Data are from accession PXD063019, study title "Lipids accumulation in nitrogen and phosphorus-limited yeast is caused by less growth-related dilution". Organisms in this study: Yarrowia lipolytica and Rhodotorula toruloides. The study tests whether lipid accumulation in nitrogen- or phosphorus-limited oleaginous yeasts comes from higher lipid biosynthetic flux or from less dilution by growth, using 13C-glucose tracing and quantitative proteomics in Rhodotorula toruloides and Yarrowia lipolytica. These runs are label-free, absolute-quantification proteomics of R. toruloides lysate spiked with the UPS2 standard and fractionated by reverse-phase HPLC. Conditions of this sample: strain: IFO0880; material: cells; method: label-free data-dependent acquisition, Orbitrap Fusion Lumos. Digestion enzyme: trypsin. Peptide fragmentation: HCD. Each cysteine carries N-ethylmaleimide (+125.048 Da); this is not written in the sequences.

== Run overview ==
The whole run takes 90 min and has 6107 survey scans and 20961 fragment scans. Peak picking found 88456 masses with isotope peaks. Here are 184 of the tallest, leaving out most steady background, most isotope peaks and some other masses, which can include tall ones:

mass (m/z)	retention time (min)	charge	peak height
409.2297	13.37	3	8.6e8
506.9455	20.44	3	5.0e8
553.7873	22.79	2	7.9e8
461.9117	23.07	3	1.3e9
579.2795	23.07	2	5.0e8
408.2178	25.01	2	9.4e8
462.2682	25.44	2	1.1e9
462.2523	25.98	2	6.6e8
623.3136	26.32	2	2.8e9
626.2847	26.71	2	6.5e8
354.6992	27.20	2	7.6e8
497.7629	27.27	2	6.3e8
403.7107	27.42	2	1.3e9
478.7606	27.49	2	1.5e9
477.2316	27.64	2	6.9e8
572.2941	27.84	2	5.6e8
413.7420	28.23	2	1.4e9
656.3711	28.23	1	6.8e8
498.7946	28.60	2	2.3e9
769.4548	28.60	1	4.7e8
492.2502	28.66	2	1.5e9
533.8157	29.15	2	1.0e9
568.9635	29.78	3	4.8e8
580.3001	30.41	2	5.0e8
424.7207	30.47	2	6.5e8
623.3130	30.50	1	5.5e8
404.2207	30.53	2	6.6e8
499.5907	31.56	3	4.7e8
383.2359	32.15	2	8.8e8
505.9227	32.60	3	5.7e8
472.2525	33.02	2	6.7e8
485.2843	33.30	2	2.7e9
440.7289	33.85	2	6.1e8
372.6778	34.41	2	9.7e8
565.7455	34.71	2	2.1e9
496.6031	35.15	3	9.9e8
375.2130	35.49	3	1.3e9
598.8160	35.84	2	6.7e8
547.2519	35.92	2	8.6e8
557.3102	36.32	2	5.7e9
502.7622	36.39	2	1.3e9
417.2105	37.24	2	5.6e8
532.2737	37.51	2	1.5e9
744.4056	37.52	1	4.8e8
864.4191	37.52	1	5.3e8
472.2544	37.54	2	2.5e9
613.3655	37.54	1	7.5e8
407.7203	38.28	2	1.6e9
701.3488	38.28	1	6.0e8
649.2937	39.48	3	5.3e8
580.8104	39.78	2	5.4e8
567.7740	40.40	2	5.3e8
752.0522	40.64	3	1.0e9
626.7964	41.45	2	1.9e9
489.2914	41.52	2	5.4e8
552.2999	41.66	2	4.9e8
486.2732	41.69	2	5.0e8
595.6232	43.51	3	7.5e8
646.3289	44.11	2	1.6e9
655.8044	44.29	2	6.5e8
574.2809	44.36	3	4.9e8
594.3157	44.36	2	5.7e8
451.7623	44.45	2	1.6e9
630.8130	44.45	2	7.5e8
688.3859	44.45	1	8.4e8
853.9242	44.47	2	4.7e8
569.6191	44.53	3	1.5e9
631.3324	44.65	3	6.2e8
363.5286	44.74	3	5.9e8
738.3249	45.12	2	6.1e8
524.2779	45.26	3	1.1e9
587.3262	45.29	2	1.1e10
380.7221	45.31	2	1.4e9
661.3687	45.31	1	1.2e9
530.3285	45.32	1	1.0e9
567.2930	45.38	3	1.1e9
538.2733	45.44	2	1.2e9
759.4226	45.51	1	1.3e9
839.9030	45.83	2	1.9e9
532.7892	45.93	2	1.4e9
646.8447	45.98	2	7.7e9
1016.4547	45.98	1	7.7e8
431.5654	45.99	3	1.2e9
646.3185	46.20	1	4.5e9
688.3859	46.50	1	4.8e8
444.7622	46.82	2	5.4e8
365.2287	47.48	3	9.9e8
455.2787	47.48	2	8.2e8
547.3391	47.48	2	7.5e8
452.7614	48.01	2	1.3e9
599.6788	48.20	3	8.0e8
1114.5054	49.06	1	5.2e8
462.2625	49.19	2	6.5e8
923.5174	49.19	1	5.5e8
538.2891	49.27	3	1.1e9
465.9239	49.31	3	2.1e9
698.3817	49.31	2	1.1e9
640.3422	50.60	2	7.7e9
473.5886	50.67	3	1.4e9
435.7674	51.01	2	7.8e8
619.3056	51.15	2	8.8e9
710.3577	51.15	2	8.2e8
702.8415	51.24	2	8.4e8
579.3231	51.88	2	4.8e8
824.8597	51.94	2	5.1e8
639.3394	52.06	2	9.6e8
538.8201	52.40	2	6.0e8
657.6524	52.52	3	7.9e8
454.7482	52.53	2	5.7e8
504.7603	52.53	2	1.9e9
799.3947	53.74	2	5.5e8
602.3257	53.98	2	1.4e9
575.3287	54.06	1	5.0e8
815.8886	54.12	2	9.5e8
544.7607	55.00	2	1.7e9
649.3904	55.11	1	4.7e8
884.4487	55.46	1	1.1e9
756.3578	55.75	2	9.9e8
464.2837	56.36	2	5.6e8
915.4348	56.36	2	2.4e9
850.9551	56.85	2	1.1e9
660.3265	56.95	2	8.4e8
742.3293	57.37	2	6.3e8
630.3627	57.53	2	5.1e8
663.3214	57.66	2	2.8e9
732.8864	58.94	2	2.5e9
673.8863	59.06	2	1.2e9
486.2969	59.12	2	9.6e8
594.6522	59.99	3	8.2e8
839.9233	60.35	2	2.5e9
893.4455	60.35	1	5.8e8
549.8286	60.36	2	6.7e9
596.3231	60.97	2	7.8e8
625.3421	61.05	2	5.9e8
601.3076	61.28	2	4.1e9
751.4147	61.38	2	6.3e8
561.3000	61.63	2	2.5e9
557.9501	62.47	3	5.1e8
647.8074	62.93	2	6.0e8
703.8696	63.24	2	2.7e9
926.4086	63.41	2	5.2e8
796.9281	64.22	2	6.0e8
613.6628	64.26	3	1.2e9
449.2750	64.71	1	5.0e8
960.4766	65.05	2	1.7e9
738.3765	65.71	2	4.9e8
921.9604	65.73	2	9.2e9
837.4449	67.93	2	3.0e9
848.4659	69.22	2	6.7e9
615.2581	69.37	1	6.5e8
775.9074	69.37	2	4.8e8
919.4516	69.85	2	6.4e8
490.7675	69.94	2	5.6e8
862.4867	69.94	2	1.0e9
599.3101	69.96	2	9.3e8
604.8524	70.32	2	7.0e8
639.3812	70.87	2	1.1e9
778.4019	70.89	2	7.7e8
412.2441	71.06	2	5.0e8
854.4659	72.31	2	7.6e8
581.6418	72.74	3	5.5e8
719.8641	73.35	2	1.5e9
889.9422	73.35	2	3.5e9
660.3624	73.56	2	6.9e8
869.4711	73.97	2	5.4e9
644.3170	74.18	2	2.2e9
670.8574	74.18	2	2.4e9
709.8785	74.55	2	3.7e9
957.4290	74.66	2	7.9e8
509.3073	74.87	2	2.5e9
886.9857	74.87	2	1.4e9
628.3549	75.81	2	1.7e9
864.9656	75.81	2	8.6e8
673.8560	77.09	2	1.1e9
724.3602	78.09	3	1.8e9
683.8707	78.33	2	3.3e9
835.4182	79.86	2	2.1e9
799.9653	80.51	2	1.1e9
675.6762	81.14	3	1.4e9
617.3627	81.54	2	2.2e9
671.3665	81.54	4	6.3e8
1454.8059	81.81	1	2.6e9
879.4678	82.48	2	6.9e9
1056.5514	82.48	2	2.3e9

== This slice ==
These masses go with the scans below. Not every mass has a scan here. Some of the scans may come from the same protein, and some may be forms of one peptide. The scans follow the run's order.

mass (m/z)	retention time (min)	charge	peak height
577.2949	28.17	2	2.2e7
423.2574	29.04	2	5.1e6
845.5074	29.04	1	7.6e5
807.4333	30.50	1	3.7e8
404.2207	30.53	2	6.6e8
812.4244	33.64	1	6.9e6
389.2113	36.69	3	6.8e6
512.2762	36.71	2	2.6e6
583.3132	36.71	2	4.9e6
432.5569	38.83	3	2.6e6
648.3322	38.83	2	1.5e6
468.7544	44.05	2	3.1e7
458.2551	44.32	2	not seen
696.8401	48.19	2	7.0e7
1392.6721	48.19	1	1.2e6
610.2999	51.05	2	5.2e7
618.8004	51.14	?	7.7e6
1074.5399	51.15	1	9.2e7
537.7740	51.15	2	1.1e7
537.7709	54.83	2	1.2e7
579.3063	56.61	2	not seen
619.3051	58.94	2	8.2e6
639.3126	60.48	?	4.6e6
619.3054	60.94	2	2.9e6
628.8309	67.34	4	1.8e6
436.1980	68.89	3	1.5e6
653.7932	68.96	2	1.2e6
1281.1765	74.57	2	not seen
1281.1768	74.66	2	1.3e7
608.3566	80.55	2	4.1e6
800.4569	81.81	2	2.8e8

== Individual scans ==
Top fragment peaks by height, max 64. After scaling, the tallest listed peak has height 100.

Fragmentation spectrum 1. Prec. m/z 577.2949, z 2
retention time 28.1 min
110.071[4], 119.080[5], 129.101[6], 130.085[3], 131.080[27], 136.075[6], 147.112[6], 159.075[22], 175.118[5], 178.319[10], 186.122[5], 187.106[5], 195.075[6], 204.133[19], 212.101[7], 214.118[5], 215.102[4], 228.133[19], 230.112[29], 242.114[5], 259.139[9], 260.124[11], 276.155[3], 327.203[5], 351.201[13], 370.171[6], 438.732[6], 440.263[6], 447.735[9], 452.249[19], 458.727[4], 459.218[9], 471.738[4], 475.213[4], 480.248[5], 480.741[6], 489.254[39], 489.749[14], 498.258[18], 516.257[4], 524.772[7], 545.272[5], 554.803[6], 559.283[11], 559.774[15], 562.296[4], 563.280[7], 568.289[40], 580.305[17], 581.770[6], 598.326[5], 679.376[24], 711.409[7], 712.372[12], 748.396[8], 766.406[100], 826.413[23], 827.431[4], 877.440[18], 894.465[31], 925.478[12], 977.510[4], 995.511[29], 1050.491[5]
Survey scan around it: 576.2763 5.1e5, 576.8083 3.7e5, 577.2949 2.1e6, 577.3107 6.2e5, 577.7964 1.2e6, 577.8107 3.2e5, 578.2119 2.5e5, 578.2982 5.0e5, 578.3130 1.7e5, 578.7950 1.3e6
Annotation: 147.11 -> y1; 204.13 -> y2; 351.20 -> y3; 452.25 -> y4; 580.31 -> y5; 679.38 -> y6; 766.41 -> y7; 894.47 -> y8; 447.74 -> y8++; 995.51 -> y9; 498.26 -> y9++; 159.08 -> b2; 260.12 -> b3; 475.21 -> b5; 129.10 -> y1-H2O; 130.09 -> y1-NH3; 186.12 -> y2-H2O; 187.11 -> y2-NH3; 562.30 -> y5-H2O; 563.28 -> y5-NH3; 748.40 -> y7-H2O; 877.44 -> y8-NH3; 438.73 -> y8-H2O++; 977.51 -> y9-H2O; 489.25 -> y9-H2O++; 489.75 -> y9-NH3++; 524.77 -> y10-H2O++; 242.11 -> b3-H2O; 370.17 -> b4-H2O; 131.08 -> a2; 568.29 -> prec-H2O++; 212.10 -> TQ-H2O internal; 228.13 -> VQ internal; 230.11 -> TQ internal
Hits: {"SATQSVQTFGK": "99%"}
From: RHTO0S22e00452g1_1 (RHTO0S_22e00452g, A0A061BHV9)

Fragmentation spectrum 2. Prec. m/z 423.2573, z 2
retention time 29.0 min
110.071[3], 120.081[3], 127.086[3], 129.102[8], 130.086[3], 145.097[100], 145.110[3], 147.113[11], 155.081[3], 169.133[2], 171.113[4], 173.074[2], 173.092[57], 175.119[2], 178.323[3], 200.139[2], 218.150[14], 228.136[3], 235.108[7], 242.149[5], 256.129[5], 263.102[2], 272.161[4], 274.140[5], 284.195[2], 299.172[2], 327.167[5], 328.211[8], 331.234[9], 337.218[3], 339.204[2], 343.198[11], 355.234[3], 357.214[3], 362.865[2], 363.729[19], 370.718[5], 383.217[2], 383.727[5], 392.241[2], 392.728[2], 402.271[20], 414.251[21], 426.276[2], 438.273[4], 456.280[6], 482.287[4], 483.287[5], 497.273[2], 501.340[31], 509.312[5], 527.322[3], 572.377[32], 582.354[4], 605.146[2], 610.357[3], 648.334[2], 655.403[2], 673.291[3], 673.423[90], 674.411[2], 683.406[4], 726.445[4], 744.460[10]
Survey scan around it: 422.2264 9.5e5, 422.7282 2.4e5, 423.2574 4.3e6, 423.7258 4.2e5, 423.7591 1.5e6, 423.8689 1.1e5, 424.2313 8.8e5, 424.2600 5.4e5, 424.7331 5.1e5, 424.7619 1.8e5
Annotation: 147.11 -> y1; 218.15 -> y2; 331.23 -> y3; 402.27 -> y4; 501.34 -> y5; 572.38 -> y6; 673.42 -> y7; 337.22 -> y7++; 744.46 -> y8; 173.09 -> b2; 274.14 -> b3; 129.10 -> y1-H2O; 130.09 -> y1-NH3; 200.14 -> y2-H2O; 328.21 -> y7-H2O++; 726.45 -> y8-H2O; 363.73 -> y8-H2O++; 155.08 -> b2-H2O; 256.13 -> b3-H2O; 327.17 -> b4-H2O; 497.27 -> b6-H2O; 610.36 -> b7-H2O; 145.10 -> a2; 414.25 -> prec-H2O++; 171.11 -> AV internal; 242.15 -> AVA internal; 272.16 -> TAV internal; 284.20 -> VAL internal; 343.20 -> ATAV internal; 355.23 -> AVAL internal
Hits: {"TATAVALAK": "99%"}
From: RHTO0S22e00452g1_1 (RHTO0S_22e00452g, A0A061BHV9)

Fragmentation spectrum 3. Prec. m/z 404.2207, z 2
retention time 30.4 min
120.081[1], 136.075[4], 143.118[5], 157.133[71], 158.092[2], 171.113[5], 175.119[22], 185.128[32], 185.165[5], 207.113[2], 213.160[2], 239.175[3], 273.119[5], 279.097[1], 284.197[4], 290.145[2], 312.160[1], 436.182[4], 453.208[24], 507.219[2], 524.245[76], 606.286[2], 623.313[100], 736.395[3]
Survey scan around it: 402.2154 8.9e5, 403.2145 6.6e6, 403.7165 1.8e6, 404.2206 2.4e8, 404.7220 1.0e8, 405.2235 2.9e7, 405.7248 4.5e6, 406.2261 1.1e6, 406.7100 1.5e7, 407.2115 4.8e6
Annotation: 175.12 -> y1; 290.15 -> y2; 453.21 -> y3; 524.25 -> y4; 623.31 -> y5; 312.16 -> y5++; 736.40 -> y6; 185.13 -> b2; 284.20 -> b3; 158.09 -> y1-NH3; 273.12 -> y2-NH3; 436.18 -> y3-NH3; 507.22 -> y4-NH3; 606.29 -> y5-NH3; 157.13 -> a2; 143.12 -> VA-CO internal; 171.11 -> VA internal; 185.17 -> LV-CO internal; 213.16 -> LV internal; 279.10 -> YD internal; 136.08 -> immonium Y
Hits: {"ALVAYDR": "99%"}
From: RHTO0S22e00452g1_1 (RHTO0S_22e00452g, A0A061BHV9)

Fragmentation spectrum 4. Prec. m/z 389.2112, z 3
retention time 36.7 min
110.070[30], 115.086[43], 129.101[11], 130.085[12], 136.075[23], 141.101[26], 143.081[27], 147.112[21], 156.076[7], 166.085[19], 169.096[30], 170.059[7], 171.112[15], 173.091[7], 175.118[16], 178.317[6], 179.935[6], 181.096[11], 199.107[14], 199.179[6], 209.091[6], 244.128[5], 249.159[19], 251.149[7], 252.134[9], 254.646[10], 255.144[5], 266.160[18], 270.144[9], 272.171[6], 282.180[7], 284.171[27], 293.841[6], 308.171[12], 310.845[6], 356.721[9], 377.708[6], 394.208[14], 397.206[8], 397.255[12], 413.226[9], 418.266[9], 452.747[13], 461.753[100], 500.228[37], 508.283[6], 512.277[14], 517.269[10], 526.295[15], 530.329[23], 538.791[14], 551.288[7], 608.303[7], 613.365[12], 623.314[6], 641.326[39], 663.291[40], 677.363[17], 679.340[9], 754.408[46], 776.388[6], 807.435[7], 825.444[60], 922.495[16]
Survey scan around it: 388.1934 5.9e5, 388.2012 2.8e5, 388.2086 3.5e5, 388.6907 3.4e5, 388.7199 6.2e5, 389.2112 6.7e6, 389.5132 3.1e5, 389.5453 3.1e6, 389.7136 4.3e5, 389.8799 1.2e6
Annotation: 147.11 -> y1; 284.17 -> y2; 397.26 -> y3; 526.30 -> y4; 641.33 -> y5; 754.41 -> y6; 377.71 -> y6++; 825.44 -> y7; 413.23 -> y7++; 922.50 -> y8; 461.75 -> y8++; 308.17 -> y8+++; 512.28 -> y9++; 143.08 -> b2; 244.13 -> b3; 129.10 -> y1-H2O; 130.09 -> y1-NH3; 266.16 -> y2-H2O; 508.28 -> y4-H2O; 254.65 -> y4-H2O++; 623.31 -> y5-H2O; 807.44 -> y7-H2O; 452.75 -> y8-H2O++; 538.79 -> y10-H2O++; 394.21 -> b5-H2O; 115.09 -> a2; 141.10 -> PA-CO internal; 169.10 -> PA internal; 171.11 -> TP-CO internal; 173.09 -> AT internal; 181.10 -> TP-H2O internal; 199.11 -> TP internal; 251.15 -> LH internal; 252.13 -> ATP-H2O internal; 270.14 -> ATP internal; 282.18 -> PAL internal; 397.21 -> PALD internal; 110.07 -> immonium H
Hits: {"AATPALDELHK": "99%"}
From: Auxin efflux carrier (AAT19DRAFT_14590, A0A2T0A8A0)

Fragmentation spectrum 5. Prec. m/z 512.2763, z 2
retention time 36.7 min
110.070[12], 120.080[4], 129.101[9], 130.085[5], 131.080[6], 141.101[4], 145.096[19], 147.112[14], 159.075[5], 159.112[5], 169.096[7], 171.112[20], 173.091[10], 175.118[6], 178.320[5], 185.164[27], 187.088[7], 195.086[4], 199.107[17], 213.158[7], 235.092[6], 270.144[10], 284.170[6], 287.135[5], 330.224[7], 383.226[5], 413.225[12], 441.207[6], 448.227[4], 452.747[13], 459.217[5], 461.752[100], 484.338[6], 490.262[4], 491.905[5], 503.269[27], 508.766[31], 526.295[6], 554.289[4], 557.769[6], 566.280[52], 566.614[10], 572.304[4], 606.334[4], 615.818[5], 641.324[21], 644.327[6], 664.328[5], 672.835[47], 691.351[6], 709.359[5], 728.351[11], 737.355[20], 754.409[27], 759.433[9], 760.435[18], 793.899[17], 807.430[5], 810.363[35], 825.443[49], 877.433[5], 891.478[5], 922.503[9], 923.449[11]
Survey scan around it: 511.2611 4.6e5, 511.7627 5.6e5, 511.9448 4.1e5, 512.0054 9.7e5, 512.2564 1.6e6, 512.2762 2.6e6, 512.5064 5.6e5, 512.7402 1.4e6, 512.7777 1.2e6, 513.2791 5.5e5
Compared with scan 4, the neutral mass is about 142.07 Da lighter. The two peak together, so the shorter may have broken off the longer in the ion source. Shared peaks include that scan's y2, y4, y5, y6, y7, y7++, y8 and y8++.
Annotation: 147.11 -> y1; 284.17 -> y2; 526.30 -> y4; 641.32 -> y5; 754.41 -> y6; 825.44 -> y7; 413.23 -> y7++; 922.50 -> y8; 461.75 -> y8++; 199.11 -> b2; 270.14 -> b3; 383.23 -> b4; 877.43 -> b8; 129.10 -> y1-H2O; 130.09 -> y1-NH3; 807.43 -> y7-H2O; 452.75 -> y8-H2O++; 171.11 -> a2; 503.27 -> prec-H2O++; 141.10 -> PA-CO internal; 169.10 -> PA internal; 110.07 -> immonium H
Hits: {"TPALDELHK": "99%"}
From: Auxin efflux carrier (AAT19DRAFT_14590, A0A2T0A8A0)

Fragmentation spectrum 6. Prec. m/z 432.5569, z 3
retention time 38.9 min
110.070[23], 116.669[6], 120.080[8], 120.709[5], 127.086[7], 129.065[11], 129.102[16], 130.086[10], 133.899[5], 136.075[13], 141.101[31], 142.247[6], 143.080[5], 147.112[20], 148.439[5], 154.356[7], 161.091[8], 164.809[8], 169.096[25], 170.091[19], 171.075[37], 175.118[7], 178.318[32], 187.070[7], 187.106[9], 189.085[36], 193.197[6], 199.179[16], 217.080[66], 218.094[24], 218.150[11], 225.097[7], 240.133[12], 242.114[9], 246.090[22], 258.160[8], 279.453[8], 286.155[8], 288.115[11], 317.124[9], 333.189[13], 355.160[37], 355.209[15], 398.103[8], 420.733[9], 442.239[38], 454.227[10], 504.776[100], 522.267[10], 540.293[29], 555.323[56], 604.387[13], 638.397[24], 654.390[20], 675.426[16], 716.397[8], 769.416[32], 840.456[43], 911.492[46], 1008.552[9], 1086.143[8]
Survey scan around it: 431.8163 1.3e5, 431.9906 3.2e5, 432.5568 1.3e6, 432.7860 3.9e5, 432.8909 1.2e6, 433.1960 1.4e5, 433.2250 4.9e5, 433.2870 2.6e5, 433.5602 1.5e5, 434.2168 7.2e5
Annotation: 147.11 -> y1; 218.15 -> y2; 355.21 -> y3; 442.24 -> y4; 555.32 -> y5; 654.39 -> y6; 769.42 -> y7; 840.46 -> y8; 420.73 -> y8++; 911.49 -> y9; 1008.55 -> y10; 504.78 -> y10++; 540.29 -> y11++; 217.08 -> b2; 288.12 -> b3; 129.10 -> y1-H2O; 130.09 -> y1-NH3; 189.09 -> a2; 141.10 -> AP-CO internal; 143.08 -> AA internal; 169.10 -> AP internal; 187.07 -> DA internal; 225.10 -> SH internal; 240.13 -> APA internal; 355.16 -> DAPA internal; 454.23 -> PAADV internal; 110.07 -> immonium H
Hits: {"TDAPAADVLSHAK": "99%"}
From: U3 small nucleolar RNA-associated protein 6-domain containing protein (AAT19DRAFT_9964, A0A2T0A1G7)

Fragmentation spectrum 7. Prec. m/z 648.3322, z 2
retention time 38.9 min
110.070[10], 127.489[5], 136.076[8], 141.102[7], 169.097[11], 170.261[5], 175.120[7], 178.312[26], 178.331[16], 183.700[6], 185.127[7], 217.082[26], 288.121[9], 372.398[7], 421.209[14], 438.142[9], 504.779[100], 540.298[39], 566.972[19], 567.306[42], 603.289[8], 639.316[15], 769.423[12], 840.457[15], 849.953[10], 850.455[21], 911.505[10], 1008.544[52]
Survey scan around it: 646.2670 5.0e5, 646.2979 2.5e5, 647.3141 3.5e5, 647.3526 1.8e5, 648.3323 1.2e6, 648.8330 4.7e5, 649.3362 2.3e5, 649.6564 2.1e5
Same neutral mass as scan 6, at another charge and at about the same time. Recurring here: scan 6's b2, b3, y7, y8, y9, y10, y10++ and y11++.
Annotation: 769.42 -> y7; 840.46 -> y8; 911.51 -> y9; 1008.54 -> y10; 504.78 -> y10++; 540.30 -> y11++; 217.08 -> b2; 288.12 -> b3; 141.10 -> AP-CO internal; 169.10 -> AP internal; 110.07 -> immonium H
Hits: {"TDAPAADVLSHAK": "90%"}
From: U3 small nucleolar RNA-associated protein 6-domain containing protein (AAT19DRAFT_9964, A0A2T0A1G7)

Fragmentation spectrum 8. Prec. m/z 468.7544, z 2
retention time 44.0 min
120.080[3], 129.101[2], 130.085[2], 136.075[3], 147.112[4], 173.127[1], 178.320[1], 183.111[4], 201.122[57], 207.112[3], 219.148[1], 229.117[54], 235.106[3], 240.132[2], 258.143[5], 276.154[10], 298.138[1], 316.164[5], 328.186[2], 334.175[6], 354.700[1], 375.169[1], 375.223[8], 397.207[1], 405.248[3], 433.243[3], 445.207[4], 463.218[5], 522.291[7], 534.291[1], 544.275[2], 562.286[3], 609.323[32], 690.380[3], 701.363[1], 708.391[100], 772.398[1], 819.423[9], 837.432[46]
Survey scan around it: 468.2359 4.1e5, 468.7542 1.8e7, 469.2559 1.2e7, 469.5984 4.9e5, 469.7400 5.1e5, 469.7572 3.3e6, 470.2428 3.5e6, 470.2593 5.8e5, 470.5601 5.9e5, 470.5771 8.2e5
Annotation: 147.11 -> y1; 276.15 -> y2; 375.22 -> y3; 522.29 -> y4; 609.32 -> y5; 708.39 -> y6; 354.70 -> y6++; 837.43 -> y7; 229.12 -> b2; 328.19 -> b3; 562.29 -> b5; 129.10 -> y1-H2O; 130.09 -> y1-NH3; 258.14 -> y2-H2O; 690.38 -> y6-H2O; 819.42 -> y7-H2O; 397.21 -> b4-H2O; 544.28 -> b5-H2O; 201.12 -> a2; 534.29 -> a5; 207.11 -> SF-CO internal; 235.11 -> SF internal; 316.16 -> VSF-H2O internal; 334.18 -> VSF internal; 433.24 -> VSFV internal; 463.22 -> EVSF internal; 120.08 -> immonium F
Hits: {"VEVSFVEK": "99%"}
From: U3 small nucleolar RNA-associated protein 6-domain containing protein (AAT19DRAFT_9964, A0A2T0A1G7)

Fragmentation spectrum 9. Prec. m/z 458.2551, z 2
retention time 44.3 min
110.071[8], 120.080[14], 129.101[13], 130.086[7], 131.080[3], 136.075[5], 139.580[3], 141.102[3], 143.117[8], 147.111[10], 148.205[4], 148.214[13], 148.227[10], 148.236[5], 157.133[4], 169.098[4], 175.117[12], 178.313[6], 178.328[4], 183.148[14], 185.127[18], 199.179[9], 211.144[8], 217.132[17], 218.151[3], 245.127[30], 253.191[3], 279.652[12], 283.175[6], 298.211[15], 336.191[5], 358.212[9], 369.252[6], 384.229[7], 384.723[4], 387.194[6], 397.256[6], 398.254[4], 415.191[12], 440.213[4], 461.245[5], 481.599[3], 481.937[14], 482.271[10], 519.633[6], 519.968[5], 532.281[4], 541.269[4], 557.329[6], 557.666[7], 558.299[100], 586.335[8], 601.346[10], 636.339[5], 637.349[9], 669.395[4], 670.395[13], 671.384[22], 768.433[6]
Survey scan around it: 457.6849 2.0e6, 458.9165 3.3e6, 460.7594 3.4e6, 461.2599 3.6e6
Annotation: 175.12 -> y1; 461.25 -> y4; 558.30 -> y5; 279.65 -> y5++; 671.38 -> y6; 336.19 -> y6++; 768.43 -> y7; 384.72 -> y7++; 245.13 -> b2; 358.21 -> b3; 541.27 -> y5-NH3; 217.13 -> a2; 141.10 -> PA-CO internal; 169.10 -> PA internal; 183.15 -> PI-CO internal; 211.14 -> PI internal; 120.08 -> immonium F
Hits: {"FPIPATNR": "98%"}
From: RHTO0S01e10418g1_1 (RHTO0S_01e10418g, A0A061AMM4)

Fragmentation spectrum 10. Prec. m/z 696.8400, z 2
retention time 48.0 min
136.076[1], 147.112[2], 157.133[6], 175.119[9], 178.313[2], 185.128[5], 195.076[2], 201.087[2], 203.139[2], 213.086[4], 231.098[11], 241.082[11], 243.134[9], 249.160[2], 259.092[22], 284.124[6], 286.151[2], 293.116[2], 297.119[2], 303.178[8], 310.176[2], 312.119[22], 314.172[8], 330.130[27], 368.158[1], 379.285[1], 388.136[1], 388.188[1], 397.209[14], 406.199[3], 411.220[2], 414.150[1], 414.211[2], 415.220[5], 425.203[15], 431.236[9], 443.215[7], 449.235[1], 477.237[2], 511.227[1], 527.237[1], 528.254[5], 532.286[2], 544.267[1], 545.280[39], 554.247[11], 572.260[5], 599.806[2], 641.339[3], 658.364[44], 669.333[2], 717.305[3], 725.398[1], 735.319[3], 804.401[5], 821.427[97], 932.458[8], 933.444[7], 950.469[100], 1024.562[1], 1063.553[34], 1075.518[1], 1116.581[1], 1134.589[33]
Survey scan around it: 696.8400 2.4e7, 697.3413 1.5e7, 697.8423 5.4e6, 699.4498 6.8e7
Annotation: 175.12 -> y1; 303.18 -> y2; 431.24 -> y3; 545.28 -> y4; 658.36 -> y5; 821.43 -> y6; 411.22 -> y6++; 950.47 -> y7; 1063.55 -> y8; 532.29 -> y8++; 1134.59 -> y9; 259.09 -> b2; 330.13 -> b3; 443.22 -> b4; 572.26 -> b5; 735.32 -> b6; 286.15 -> y2-NH3; 414.21 -> y3-NH3; 528.25 -> y4-NH3; 641.34 -> y5-NH3; 804.40 -> y6-NH3; 932.46 -> y7-H2O; 933.44 -> y7-NH3; 1116.58 -> y9-H2O; 241.08 -> b2-H2O; 312.12 -> b3-H2O; 425.20 -> b4-H2O; 554.25 -> b5-H2O; 717.31 -> b6-H2O; 231.10 -> a2; 415.22 -> a4; 157.13 -> AL-CO internal; 185.13 -> AL internal; 201.09 -> EA internal; 243.13 -> LE internal; 314.17 -> EAL internal; 388.19 -> LEY-H2O internal; 406.20 -> LEY internal; 477.24 -> ALEY internal; 136.08 -> immonium Y
Hits: {"EEALEYLNQQR": "99%"}
From: Succinate dehydrogenase cytochrome b560 subunit (FGENESH: predicted gene_17.78, A0A0K3CP23)

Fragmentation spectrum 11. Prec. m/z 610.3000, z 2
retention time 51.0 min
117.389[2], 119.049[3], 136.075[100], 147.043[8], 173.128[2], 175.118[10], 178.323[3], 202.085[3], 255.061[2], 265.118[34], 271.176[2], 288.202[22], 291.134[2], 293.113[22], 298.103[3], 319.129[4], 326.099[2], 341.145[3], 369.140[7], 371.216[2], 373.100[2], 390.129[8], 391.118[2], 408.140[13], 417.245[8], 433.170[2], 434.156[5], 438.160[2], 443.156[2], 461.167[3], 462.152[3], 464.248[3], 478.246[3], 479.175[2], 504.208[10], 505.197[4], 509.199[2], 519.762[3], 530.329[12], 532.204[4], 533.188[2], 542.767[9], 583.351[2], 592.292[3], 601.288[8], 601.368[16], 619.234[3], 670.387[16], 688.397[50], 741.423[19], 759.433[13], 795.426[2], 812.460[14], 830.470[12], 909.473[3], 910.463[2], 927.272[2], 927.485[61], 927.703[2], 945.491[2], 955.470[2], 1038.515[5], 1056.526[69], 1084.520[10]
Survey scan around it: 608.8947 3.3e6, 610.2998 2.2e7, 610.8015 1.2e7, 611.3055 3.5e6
Annotation: 175.12 -> y1; 288.20 -> y2; 417.25 -> y3; 530.33 -> y4; 601.37 -> y5; 670.39 -> y6; 741.42 -> y7; 371.22 -> y7++; 812.46 -> y8; 927.49 -> y9; 464.25 -> y9++; 1056.53 -> y10; 293.11 -> b2; 408.14 -> b3; 479.18 -> b4; 619.23 -> b6; 271.18 -> y2-NH3; 583.35 -> y5-H2O; 909.47 -> y9-H2O; 910.46 -> y9-NH3; 1038.52 -> y10-H2O; 519.76 -> y10-H2O++; 390.13 -> b3-H2O; 461.17 -> b4-H2O; 532.20 -> b5-H2O; 265.12 -> a2; 136.08 -> immonium Y
Hits: {"YEDAAS[-18.0106]ALEIR": "75%"}
From: RHTO0S22e00452g1_1 (RHTO0S_22e00452g, A0A061BHV9), if the peptide is right

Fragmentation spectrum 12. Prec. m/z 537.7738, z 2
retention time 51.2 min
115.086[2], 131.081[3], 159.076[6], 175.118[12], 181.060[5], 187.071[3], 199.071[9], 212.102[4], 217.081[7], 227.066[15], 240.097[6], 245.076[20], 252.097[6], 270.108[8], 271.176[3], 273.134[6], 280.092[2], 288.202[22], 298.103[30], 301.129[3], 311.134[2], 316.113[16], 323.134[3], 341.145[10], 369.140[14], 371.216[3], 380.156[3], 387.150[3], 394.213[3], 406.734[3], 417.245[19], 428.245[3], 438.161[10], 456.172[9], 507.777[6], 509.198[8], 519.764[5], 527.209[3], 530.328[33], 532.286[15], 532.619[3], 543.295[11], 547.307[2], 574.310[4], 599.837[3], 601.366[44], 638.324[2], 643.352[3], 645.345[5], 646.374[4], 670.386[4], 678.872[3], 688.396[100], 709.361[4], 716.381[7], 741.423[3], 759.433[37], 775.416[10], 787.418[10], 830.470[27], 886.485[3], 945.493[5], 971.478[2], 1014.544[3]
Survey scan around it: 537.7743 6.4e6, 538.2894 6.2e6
Annotation: 175.12 -> y1; 288.20 -> y2; 417.25 -> y3; 530.33 -> y4; 601.37 -> y5; 688.40 -> y6; 759.43 -> y7; 830.47 -> y8; 945.49 -> y9; 245.08 -> b2; 316.11 -> b3; 387.15 -> b4; 271.18 -> y2-NH3; 670.39 -> y6-H2O; 741.42 -> y7-H2O; 371.22 -> y7-H2O++; 406.73 -> y8-H2O++; 227.07 -> b2-H2O; 298.10 -> b3-H2O; 369.14 -> b4-H2O; 456.17 -> b5-H2O; 527.21 -> b6-H2O; 217.08 -> a2; 131.08 -> AS-CO internal; 159.08 -> AS internal; 187.07 -> DA internal
Hits: {"EDAASALEIR": "99%"}
From: RHTO0S22e00452g1_1 (RHTO0S_22e00452g, A0A061BHV9)

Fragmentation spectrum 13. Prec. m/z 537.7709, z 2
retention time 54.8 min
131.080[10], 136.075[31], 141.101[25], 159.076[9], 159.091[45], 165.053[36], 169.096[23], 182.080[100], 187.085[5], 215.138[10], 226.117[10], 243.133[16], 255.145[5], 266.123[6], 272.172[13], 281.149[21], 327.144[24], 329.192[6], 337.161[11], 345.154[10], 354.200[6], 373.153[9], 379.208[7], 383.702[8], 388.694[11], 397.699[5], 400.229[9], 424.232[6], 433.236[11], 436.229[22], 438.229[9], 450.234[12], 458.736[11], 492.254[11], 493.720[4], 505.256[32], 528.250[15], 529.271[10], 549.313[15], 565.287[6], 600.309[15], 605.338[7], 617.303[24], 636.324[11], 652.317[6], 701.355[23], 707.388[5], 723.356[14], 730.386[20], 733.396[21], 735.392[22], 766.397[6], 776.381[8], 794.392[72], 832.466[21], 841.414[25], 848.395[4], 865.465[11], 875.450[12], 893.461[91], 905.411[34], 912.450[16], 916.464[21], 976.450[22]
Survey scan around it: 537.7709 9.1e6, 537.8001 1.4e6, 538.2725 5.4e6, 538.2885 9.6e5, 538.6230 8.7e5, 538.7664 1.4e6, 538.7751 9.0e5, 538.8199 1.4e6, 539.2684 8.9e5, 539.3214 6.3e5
Annotation: none made
Hits: not identified

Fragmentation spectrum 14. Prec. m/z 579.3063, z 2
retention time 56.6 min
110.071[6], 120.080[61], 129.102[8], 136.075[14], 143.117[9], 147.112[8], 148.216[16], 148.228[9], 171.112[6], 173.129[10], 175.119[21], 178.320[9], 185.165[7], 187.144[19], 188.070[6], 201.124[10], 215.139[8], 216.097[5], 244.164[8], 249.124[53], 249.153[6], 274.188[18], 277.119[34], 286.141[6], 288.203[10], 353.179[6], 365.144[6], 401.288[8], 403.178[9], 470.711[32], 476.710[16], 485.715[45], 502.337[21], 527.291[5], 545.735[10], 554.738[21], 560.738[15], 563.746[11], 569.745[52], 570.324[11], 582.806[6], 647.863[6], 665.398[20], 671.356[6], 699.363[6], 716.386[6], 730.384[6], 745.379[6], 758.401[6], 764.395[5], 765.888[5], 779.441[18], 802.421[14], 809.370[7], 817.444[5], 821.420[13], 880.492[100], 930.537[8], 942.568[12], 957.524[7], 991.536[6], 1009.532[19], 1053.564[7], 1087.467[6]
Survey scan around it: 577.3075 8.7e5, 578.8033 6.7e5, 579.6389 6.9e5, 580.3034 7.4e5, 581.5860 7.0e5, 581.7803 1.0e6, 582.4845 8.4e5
Annotation: 175.12 -> y1; 288.20 -> y2; 401.29 -> y3; 502.34 -> y4; 665.40 -> y5; 779.44 -> y6; 880.49 -> y7; 1009.53 -> y8; 277.12 -> b2; 249.12 -> a2; 187.14 -> TL-CO internal; 215.14 -> TL internal; 216.10 -> TN internal; 120.08 -> immonium F; 136.08 -> immonium Y
Hits: {"FETNYTLLR at M+1": "99%"}
From: BY PROTMAP: gi|342321674|gb|EGU13606.1| Wee1 [Rhodotorula glutinis ATCC 204091] (FGENESH: predicted gene_3.619, A0A0K3CCL4)

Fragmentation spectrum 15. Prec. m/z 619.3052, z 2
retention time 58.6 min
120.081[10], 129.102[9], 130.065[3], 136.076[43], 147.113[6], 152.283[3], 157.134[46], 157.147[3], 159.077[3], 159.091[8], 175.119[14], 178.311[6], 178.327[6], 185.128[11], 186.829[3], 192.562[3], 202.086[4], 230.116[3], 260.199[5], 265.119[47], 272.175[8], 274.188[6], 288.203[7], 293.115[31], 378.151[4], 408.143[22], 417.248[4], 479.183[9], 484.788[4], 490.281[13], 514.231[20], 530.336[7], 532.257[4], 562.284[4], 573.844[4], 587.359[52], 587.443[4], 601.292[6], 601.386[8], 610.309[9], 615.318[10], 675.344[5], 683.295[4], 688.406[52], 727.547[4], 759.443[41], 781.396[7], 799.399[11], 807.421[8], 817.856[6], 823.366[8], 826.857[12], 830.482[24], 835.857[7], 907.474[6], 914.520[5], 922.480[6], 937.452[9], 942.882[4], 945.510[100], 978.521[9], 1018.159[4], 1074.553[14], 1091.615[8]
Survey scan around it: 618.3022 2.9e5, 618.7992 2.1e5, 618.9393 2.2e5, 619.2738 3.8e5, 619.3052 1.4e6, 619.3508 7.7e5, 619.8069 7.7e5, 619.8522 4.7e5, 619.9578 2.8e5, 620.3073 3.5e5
Against scan 12, this peptide measures about 163.06 Da heavier. Recurring here: scan 12's y1, y2, y3, y4, y6, y7, y8 and y9. Shifted by that mass: that scan's b2 to 408.14 (b3 here), b3 to 479.18 (b4 here).
Annotation: 175.12 -> y1; 288.20 -> y2; 417.25 -> y3; 530.34 -> y4; 688.41 -> y6; 759.44 -> y7; 830.48 -> y8; 945.51 -> y9; 1074.55 -> y10; 293.12 -> b2; 408.14 -> b3; 479.18 -> b4; 265.12 -> a2; 610.31 -> prec-H2O++; 157.13 -> AL-CO internal; 159.08 -> AS internal; 185.13 -> AL internal; 230.12 -> AAS internal; 136.08 -> immonium Y
Hits: {"YEDAASALEIR": "99%"}
From: RHTO0S22e00452g1_1 (RHTO0S_22e00452g, A0A061BHV9)

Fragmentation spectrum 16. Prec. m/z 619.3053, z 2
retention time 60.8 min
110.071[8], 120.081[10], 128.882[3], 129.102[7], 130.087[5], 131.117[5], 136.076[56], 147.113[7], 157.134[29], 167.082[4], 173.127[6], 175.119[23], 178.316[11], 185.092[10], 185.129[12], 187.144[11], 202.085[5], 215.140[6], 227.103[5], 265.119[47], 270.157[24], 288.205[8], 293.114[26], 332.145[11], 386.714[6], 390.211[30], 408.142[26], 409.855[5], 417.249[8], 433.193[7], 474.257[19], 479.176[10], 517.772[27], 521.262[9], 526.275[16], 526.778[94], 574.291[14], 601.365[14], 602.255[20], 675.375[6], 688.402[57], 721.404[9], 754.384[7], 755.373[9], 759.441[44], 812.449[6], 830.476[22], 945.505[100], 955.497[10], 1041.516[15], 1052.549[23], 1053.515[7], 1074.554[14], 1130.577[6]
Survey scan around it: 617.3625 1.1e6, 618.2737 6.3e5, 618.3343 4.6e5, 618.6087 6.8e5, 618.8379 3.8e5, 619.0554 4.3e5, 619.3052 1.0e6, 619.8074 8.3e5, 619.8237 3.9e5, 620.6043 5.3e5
The same precursor as scan 15, but 2 min later. Shared peaks include that scan's y1, y2, y3, y6, y7, y8, y9 and y10.
Annotation: 175.12 -> y1; 288.21 -> y2; 417.25 -> y3; 601.37 -> y5; 688.40 -> y6; 759.44 -> y7; 830.48 -> y8; 945.51 -> y9; 1074.55 -> y10; 293.11 -> b2; 408.14 -> b3; 479.18 -> b4; 265.12 -> a2; 157.13 -> AL-CO internal; 185.13 -> AL internal; 136.08 -> immonium Y
Hits: {"YEDAASALEIR": "99%"}
From: RHTO0S22e00452g1_1 (RHTO0S_22e00452g, A0A061BHV9)

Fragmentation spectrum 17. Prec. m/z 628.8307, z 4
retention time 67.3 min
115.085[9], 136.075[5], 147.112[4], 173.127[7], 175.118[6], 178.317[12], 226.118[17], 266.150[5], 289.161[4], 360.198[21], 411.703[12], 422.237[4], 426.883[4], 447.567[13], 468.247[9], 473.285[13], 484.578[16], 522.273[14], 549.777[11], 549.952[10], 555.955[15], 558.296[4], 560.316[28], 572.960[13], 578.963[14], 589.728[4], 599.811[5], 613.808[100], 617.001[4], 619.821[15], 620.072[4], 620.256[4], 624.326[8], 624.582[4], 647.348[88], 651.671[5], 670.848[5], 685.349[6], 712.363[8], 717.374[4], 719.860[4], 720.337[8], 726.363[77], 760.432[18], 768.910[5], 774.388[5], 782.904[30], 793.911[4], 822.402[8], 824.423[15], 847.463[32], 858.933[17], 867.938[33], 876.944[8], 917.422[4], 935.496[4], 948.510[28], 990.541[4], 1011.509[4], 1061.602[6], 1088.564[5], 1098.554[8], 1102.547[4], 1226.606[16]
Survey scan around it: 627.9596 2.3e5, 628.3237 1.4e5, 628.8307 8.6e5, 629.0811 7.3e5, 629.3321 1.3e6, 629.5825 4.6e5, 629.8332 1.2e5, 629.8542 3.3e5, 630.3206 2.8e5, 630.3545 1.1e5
Annotation: 175.12 -> y1; 289.16 -> y2; 360.20 -> y3; 473.29 -> y4; 560.32 -> y5; 647.35 -> y6; 760.43 -> y7; 847.46 -> y8; 948.51 -> y9; 1061.60 -> y10; 822.40 -> b7; 411.70 -> b7++; 468.25 -> b8++; 1098.55 -> b9; 549.78 -> b9++; 1226.61 -> b10; 613.81 -> b10++; 726.36 -> b12++; 484.58 -> b12+++; 782.90 -> b13++; 522.27 -> b13+++; 555.96 -> b14+++; 876.94 -> b15++; 651.67 -> b17+++; 774.39 -> b13-NH3++; 824.42 -> b14-H2O++; 867.94 -> b15-H2O++; 1011.51 -> b18-H2O++; 624.33 -> prec-H2O++++; 624.58 -> prec-NH3++++; 226.12 -> QP internal; 136.08 -> immonium Y
Hits: {"RASSPWHIYQPQLTSISSIANR": "99%"}
From: Succinate dehydrogenase cytochrome b560 subunit (FGENESH: predicted gene_17.78, A0A0K3CP23)

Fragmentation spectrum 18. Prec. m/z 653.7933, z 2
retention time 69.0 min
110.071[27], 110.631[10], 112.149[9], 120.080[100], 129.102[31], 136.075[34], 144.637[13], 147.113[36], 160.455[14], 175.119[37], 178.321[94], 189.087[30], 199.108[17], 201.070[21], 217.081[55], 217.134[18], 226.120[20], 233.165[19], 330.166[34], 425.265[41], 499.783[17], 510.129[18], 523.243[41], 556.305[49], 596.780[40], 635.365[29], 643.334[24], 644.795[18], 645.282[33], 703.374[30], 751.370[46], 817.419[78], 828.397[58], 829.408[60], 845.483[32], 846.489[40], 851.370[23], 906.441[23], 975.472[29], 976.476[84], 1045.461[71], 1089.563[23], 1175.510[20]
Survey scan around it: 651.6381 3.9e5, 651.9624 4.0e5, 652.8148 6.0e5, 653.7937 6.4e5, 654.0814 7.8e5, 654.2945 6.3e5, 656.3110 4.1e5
Annotation: 175.12 -> y1; 425.27 -> y3; 556.31 -> y4; 703.37 -> y5; 817.42 -> y6; 523.24 -> y7++; 596.78 -> y8++; 1175.51 -> y8-NH3; 644.80 -> prec-H2O++; 645.28 -> prec-NH3++; 110.07 -> immonium H; 120.08 -> immonium F
Hits: {"GGFCNFMHLR": "99%"}
From: RHTO0S06e01090g1_1 (FGENESH: predicted gene_2.44, A0A061B140)

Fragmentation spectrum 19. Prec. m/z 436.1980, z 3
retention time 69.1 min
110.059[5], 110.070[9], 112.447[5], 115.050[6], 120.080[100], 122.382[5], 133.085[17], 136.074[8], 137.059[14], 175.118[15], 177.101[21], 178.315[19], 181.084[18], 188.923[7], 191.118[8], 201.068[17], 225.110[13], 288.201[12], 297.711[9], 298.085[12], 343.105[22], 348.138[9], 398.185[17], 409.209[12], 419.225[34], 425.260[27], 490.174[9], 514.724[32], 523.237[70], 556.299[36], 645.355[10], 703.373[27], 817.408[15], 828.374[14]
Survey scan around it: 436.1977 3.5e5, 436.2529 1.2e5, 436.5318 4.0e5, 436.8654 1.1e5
Same neutral mass as scan 18, in a different charge state and at about the same time. The peaks in common include scan 18's y1, y3, y4, y5, y6 and y7++.
Annotation: 175.12 -> y1; 288.20 -> y2; 425.26 -> y3; 556.30 -> y4; 703.37 -> y5; 817.41 -> y6; 409.21 -> y6++; 523.24 -> y7++; 398.19 -> y8+++; 115.05 -> b2; 490.17 -> b4; 514.72 -> y7-NH3++; 343.11 -> CN internal; 110.07 -> immonium H; 120.08 -> immonium F
Hits: {"GGFCNFMHLR": "99%"}
From: RHTO0S06e01090g1_1 (FGENESH: predicted gene_2.44, A0A061B140)

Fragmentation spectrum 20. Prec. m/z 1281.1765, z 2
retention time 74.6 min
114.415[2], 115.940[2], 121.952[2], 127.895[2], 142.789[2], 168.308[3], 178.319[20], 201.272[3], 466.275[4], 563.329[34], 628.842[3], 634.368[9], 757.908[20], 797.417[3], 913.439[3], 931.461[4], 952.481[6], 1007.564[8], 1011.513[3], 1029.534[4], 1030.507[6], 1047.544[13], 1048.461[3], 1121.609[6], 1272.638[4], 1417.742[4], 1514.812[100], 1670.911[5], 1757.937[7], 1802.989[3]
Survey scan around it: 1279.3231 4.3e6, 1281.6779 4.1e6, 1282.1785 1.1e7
Annotation: 466.28 -> y4; 563.33 -> y5; 634.37 -> y6; 797.42 -> y7; 1007.56 -> y9; 1121.61 -> y10; 1417.74 -> y13; 1514.81 -> y14; 757.91 -> y14++; 1670.91 -> y16; 1757.94 -> y17; 1047.54 -> b10; 931.46 -> b9-NH3; 1029.53 -> b10-H2O; 1030.51 -> b10-NH3
Hits: {"LTSFLNQSGVPPAQNPLYAPPPPR": "90%"}
From: GRASP55/65 PDZ-like domain-domain containing protein (AAT19DRAFT_11161, A0A2S9ZXD8)

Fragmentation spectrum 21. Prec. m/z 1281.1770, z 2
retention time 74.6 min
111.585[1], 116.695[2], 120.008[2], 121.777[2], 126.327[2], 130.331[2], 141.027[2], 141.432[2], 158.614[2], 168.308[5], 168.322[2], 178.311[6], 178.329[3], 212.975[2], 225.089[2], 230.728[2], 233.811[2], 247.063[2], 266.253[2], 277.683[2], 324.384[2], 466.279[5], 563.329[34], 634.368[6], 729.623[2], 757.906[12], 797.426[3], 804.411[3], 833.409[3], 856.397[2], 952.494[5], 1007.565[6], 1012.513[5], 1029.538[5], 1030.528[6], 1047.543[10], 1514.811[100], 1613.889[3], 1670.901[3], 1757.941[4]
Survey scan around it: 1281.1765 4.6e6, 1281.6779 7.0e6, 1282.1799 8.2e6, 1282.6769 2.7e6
The same precursor as scan 20 and at about the same time. Recurring here: that scan's y5, y6, y7, y9, y14, y14++, y16 and y17.
Annotation: 466.28 -> y4; 563.33 -> y5; 634.37 -> y6; 797.43 -> y7; 1007.57 -> y9; 1514.81 -> y14; 757.91 -> y14++; 1613.89 -> y15; 1670.90 -> y16; 1757.94 -> y17; 804.41 -> b7; 1047.54 -> b10; 1029.54 -> b10-H2O; 1030.53 -> b10-NH3
Hits: {"LTSFLNQSGVPPAQNPLYAPPPPR": "90%"}
From: GRASP55/65 PDZ-like domain-domain containing protein (AAT19DRAFT_11161, A0A2S9ZXD8)

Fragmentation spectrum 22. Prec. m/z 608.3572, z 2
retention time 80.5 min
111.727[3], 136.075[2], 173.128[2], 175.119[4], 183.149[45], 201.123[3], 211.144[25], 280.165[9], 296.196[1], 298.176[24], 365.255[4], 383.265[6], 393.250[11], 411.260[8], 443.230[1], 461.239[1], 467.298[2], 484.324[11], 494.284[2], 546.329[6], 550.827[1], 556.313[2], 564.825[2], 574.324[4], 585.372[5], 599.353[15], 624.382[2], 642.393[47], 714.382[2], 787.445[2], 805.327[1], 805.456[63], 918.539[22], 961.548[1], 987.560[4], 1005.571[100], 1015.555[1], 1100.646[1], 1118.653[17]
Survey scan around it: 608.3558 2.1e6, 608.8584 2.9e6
Annotation: 175.12 -> y1; 484.32 -> y4; 585.37 -> y5; 642.39 -> y6; 805.46 -> y7; 918.54 -> y8; 1005.57 -> y9; 1118.65 -> y10; 211.14 -> b2; 298.18 -> b3; 411.26 -> b4; 574.32 -> b5; 467.30 -> y4-NH3; 624.38 -> y6-H2O; 787.45 -> y7-H2O; 987.56 -> y9-H2O; 494.28 -> y9-H2O++; 1100.65 -> y10-H2O; 550.83 -> y10-H2O++; 280.17 -> b3-H2O; 393.25 -> b4-H2O; 556.31 -> b5-H2O; 714.38 -> b7-H2O; 183.15 -> a2; 383.27 -> a4; 546.33 -> a5; 599.35 -> prec-H2O++; 173.13 -> LS-CO internal; 201.12 -> LS internal; 136.08 -> immonium Y
Hits: {"PLSLYGTPVLR": "99%"}
From: RHTO0S22e00452g1_1 (RHTO0S_22e00452g, A0A061BHV9)

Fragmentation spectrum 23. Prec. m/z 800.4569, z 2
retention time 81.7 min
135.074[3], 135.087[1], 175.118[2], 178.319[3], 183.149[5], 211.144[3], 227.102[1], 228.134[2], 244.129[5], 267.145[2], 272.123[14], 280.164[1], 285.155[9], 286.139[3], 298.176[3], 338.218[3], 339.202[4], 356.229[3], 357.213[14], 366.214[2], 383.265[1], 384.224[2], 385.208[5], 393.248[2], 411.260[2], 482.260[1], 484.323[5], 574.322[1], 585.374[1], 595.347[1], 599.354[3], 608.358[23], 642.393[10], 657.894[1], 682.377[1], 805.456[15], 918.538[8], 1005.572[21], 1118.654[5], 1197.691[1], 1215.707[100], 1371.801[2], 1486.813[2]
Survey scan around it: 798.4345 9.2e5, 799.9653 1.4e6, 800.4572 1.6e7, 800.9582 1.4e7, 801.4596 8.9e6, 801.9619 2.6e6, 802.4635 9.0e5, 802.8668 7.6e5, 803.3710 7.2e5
Against scan 22, the neutral mass is about 384.20 Da heavier. Shared peaks include scan 22's y1, y4, y5, y6, y7, y8, y9 and y10. Shifted by that mass: that scan's b2 to 595.35 (b6 here), b3 to 682.38 (b7 here).
Annotation: 175.12 -> y1; 484.32 -> y4; 585.37 -> y5; 642.39 -> y6; 805.46 -> y7; 918.54 -> y8; 1005.57 -> y9; 1118.65 -> y10; 1215.71 -> y11; 608.36 -> y11++; 657.89 -> y12++; 1371.80 -> y13; 1486.81 -> y14; 286.14 -> b3; 385.21 -> b4; 482.26 -> b5; 595.35 -> b6; 682.38 -> b7; 1197.69 -> y11-H2O; 599.35 -> y11-H2O++; 357.21 -> a4; 183.15 -> PL-CO internal; 211.14 -> PL internal; 272.12 -> N[+0.9840]GV internal; 280.16 -> PLS-H2O internal; 298.18 -> PLS internal; 411.26 -> PLSL internal; 574.32 -> PLSLY internal
Hits: {"IN[+0.9840]GVPLSLYGTPVLR": "95%"}
From: RHTO0S22e00452g1_1 (RHTO0S_22e00452g, A0A061BHV9)

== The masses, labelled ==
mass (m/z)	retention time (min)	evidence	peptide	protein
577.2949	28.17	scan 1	SATQSVQTFGK	RHTO0S22e00452g1_1 (A0A061BHV9)
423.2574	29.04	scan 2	TATAVALAK	RHTO0S22e00452g1_1 (A0A061BHV9)
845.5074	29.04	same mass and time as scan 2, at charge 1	TATAVALAK	RHTO0S22e00452g1_1 (A0A061BHV9)
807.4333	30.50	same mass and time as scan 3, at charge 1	ALVAYDR	RHTO0S22e00452g1_1 (A0A061BHV9)
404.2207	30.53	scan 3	ALVAYDR	RHTO0S22e00452g1_1 (A0A061BHV9)
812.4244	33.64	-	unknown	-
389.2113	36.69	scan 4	AATPALDELHK	Auxin efflux carrier (A0A2T0A8A0)
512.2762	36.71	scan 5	TPALDELHK	Auxin efflux carrier (A0A2T0A8A0)
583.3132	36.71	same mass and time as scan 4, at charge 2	AATPALDELHK	Auxin efflux carrier (A0A2T0A8A0)
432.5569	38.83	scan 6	TDAPAADVLSHAK	U3 small nucleolar RNA-associated protein 6-domain containing protein (A0A2T0A1G7)
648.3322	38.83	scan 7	TDAPAADVLSHAK	U3 small nucleolar RNA-associated protein 6-domain containing protein (A0A2T0A1G7)
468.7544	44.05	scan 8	VEVSFVEK	U3 small nucleolar RNA-associated protein 6-domain containing protein (A0A2T0A1G7)
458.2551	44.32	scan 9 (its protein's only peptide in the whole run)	FPIPATNR	RHTO0S01e10418g1_1 (A0A061AMM4) (rests on one peptide)
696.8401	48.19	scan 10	EEALEYLNQQR	Succinate dehydrogenase cytochrome b560 subunit (A0A0K3CP23)
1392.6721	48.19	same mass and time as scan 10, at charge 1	EEALEYLNQQR	Succinate dehydrogenase cytochrome b560 subunit (A0A0K3CP23)
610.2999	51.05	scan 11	YEDAAS[-18.0106]ALEIR (uncertain)	RHTO0S22e00452g1_1 (A0A061BHV9), if the peptide is right
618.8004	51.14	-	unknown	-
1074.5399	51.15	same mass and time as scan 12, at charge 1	EDAASALEIR	RHTO0S22e00452g1_1 (A0A061BHV9)
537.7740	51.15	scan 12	EDAASALEIR	RHTO0S22e00452g1_1 (A0A061BHV9)
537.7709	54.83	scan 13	unknown	-
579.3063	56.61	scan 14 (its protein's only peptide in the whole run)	FETNYTLLR at M+1	BY PROTMAP: gi|342321674|gb|EGU13606.1| Wee1 [Rhodotorula glutinis ATCC 204091] (A0A0K3CCL4) (rests on one peptide)
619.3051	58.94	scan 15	YEDAASALEIR	RHTO0S22e00452g1_1 (A0A061BHV9)
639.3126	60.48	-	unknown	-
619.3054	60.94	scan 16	YEDAASALEIR	RHTO0S22e00452g1_1 (A0A061BHV9)
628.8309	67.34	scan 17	RASSPWHIYQPQLTSISSIANR	Succinate dehydrogenase cytochrome b560 subunit (A0A0K3CP23)
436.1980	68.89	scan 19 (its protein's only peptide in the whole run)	GGFCNFMHLR	RHTO0S06e01090g1_1 (A0A061B140) (rests on one peptide)
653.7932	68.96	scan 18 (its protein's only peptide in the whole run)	GGFCNFMHLR	RHTO0S06e01090g1_1 (A0A061B140) (rests on one peptide)
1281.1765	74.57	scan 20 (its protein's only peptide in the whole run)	LTSFLNQSGVPPAQNPLYAPPPPR	GRASP55/65 PDZ-like domain-domain containing protein (A0A2S9ZXD8) (rests on one peptide)
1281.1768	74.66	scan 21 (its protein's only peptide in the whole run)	LTSFLNQSGVPPAQNPLYAPPPPR	GRASP55/65 PDZ-like domain-domain containing protein (A0A2S9ZXD8) (rests on one peptide)
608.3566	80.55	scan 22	PLSLYGTPVLR	RHTO0S22e00452g1_1 (A0A061BHV9)
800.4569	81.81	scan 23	IN[+0.9840]GVPLSLYGTPVLR	RHTO0S22e00452g1_1 (A0A061BHV9)

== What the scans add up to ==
- Scans 1, 2, 3, 12, 15, 16, 22 and 23: 7 peptides of RHTO0S22e00452g1_1 (RHTO0S_22e00452g, A0A061BHV9). These scans cover residues 2-12, 15-23, 31-45, 105-115 and 117-123 of its 152 residues. Scan 11 may belong here too.
- Scans 4 and 5: 2 peptides of Auxin efflux carrier (AAT19DRAFT_14590, A0A2T0A8A0). These scans cover residues 225-235 of its 604 residues.
- Scans 6, 7 and 8: 2 peptides of U3 small nucleolar RNA-associated protein 6-domain containing protein (AAT19DRAFT_9964, A0A2T0A1G7). These scans cover residues 202-209 and 475-487 of its 720 residues.
- Scans 10 and 17: 2 peptides of Succinate dehydrogenase cytochrome b560 subunit (FGENESH: predicted gene_17.78, A0A0K3CP23). These scans cover residues 38-48 and 51-72 of its 172 residues.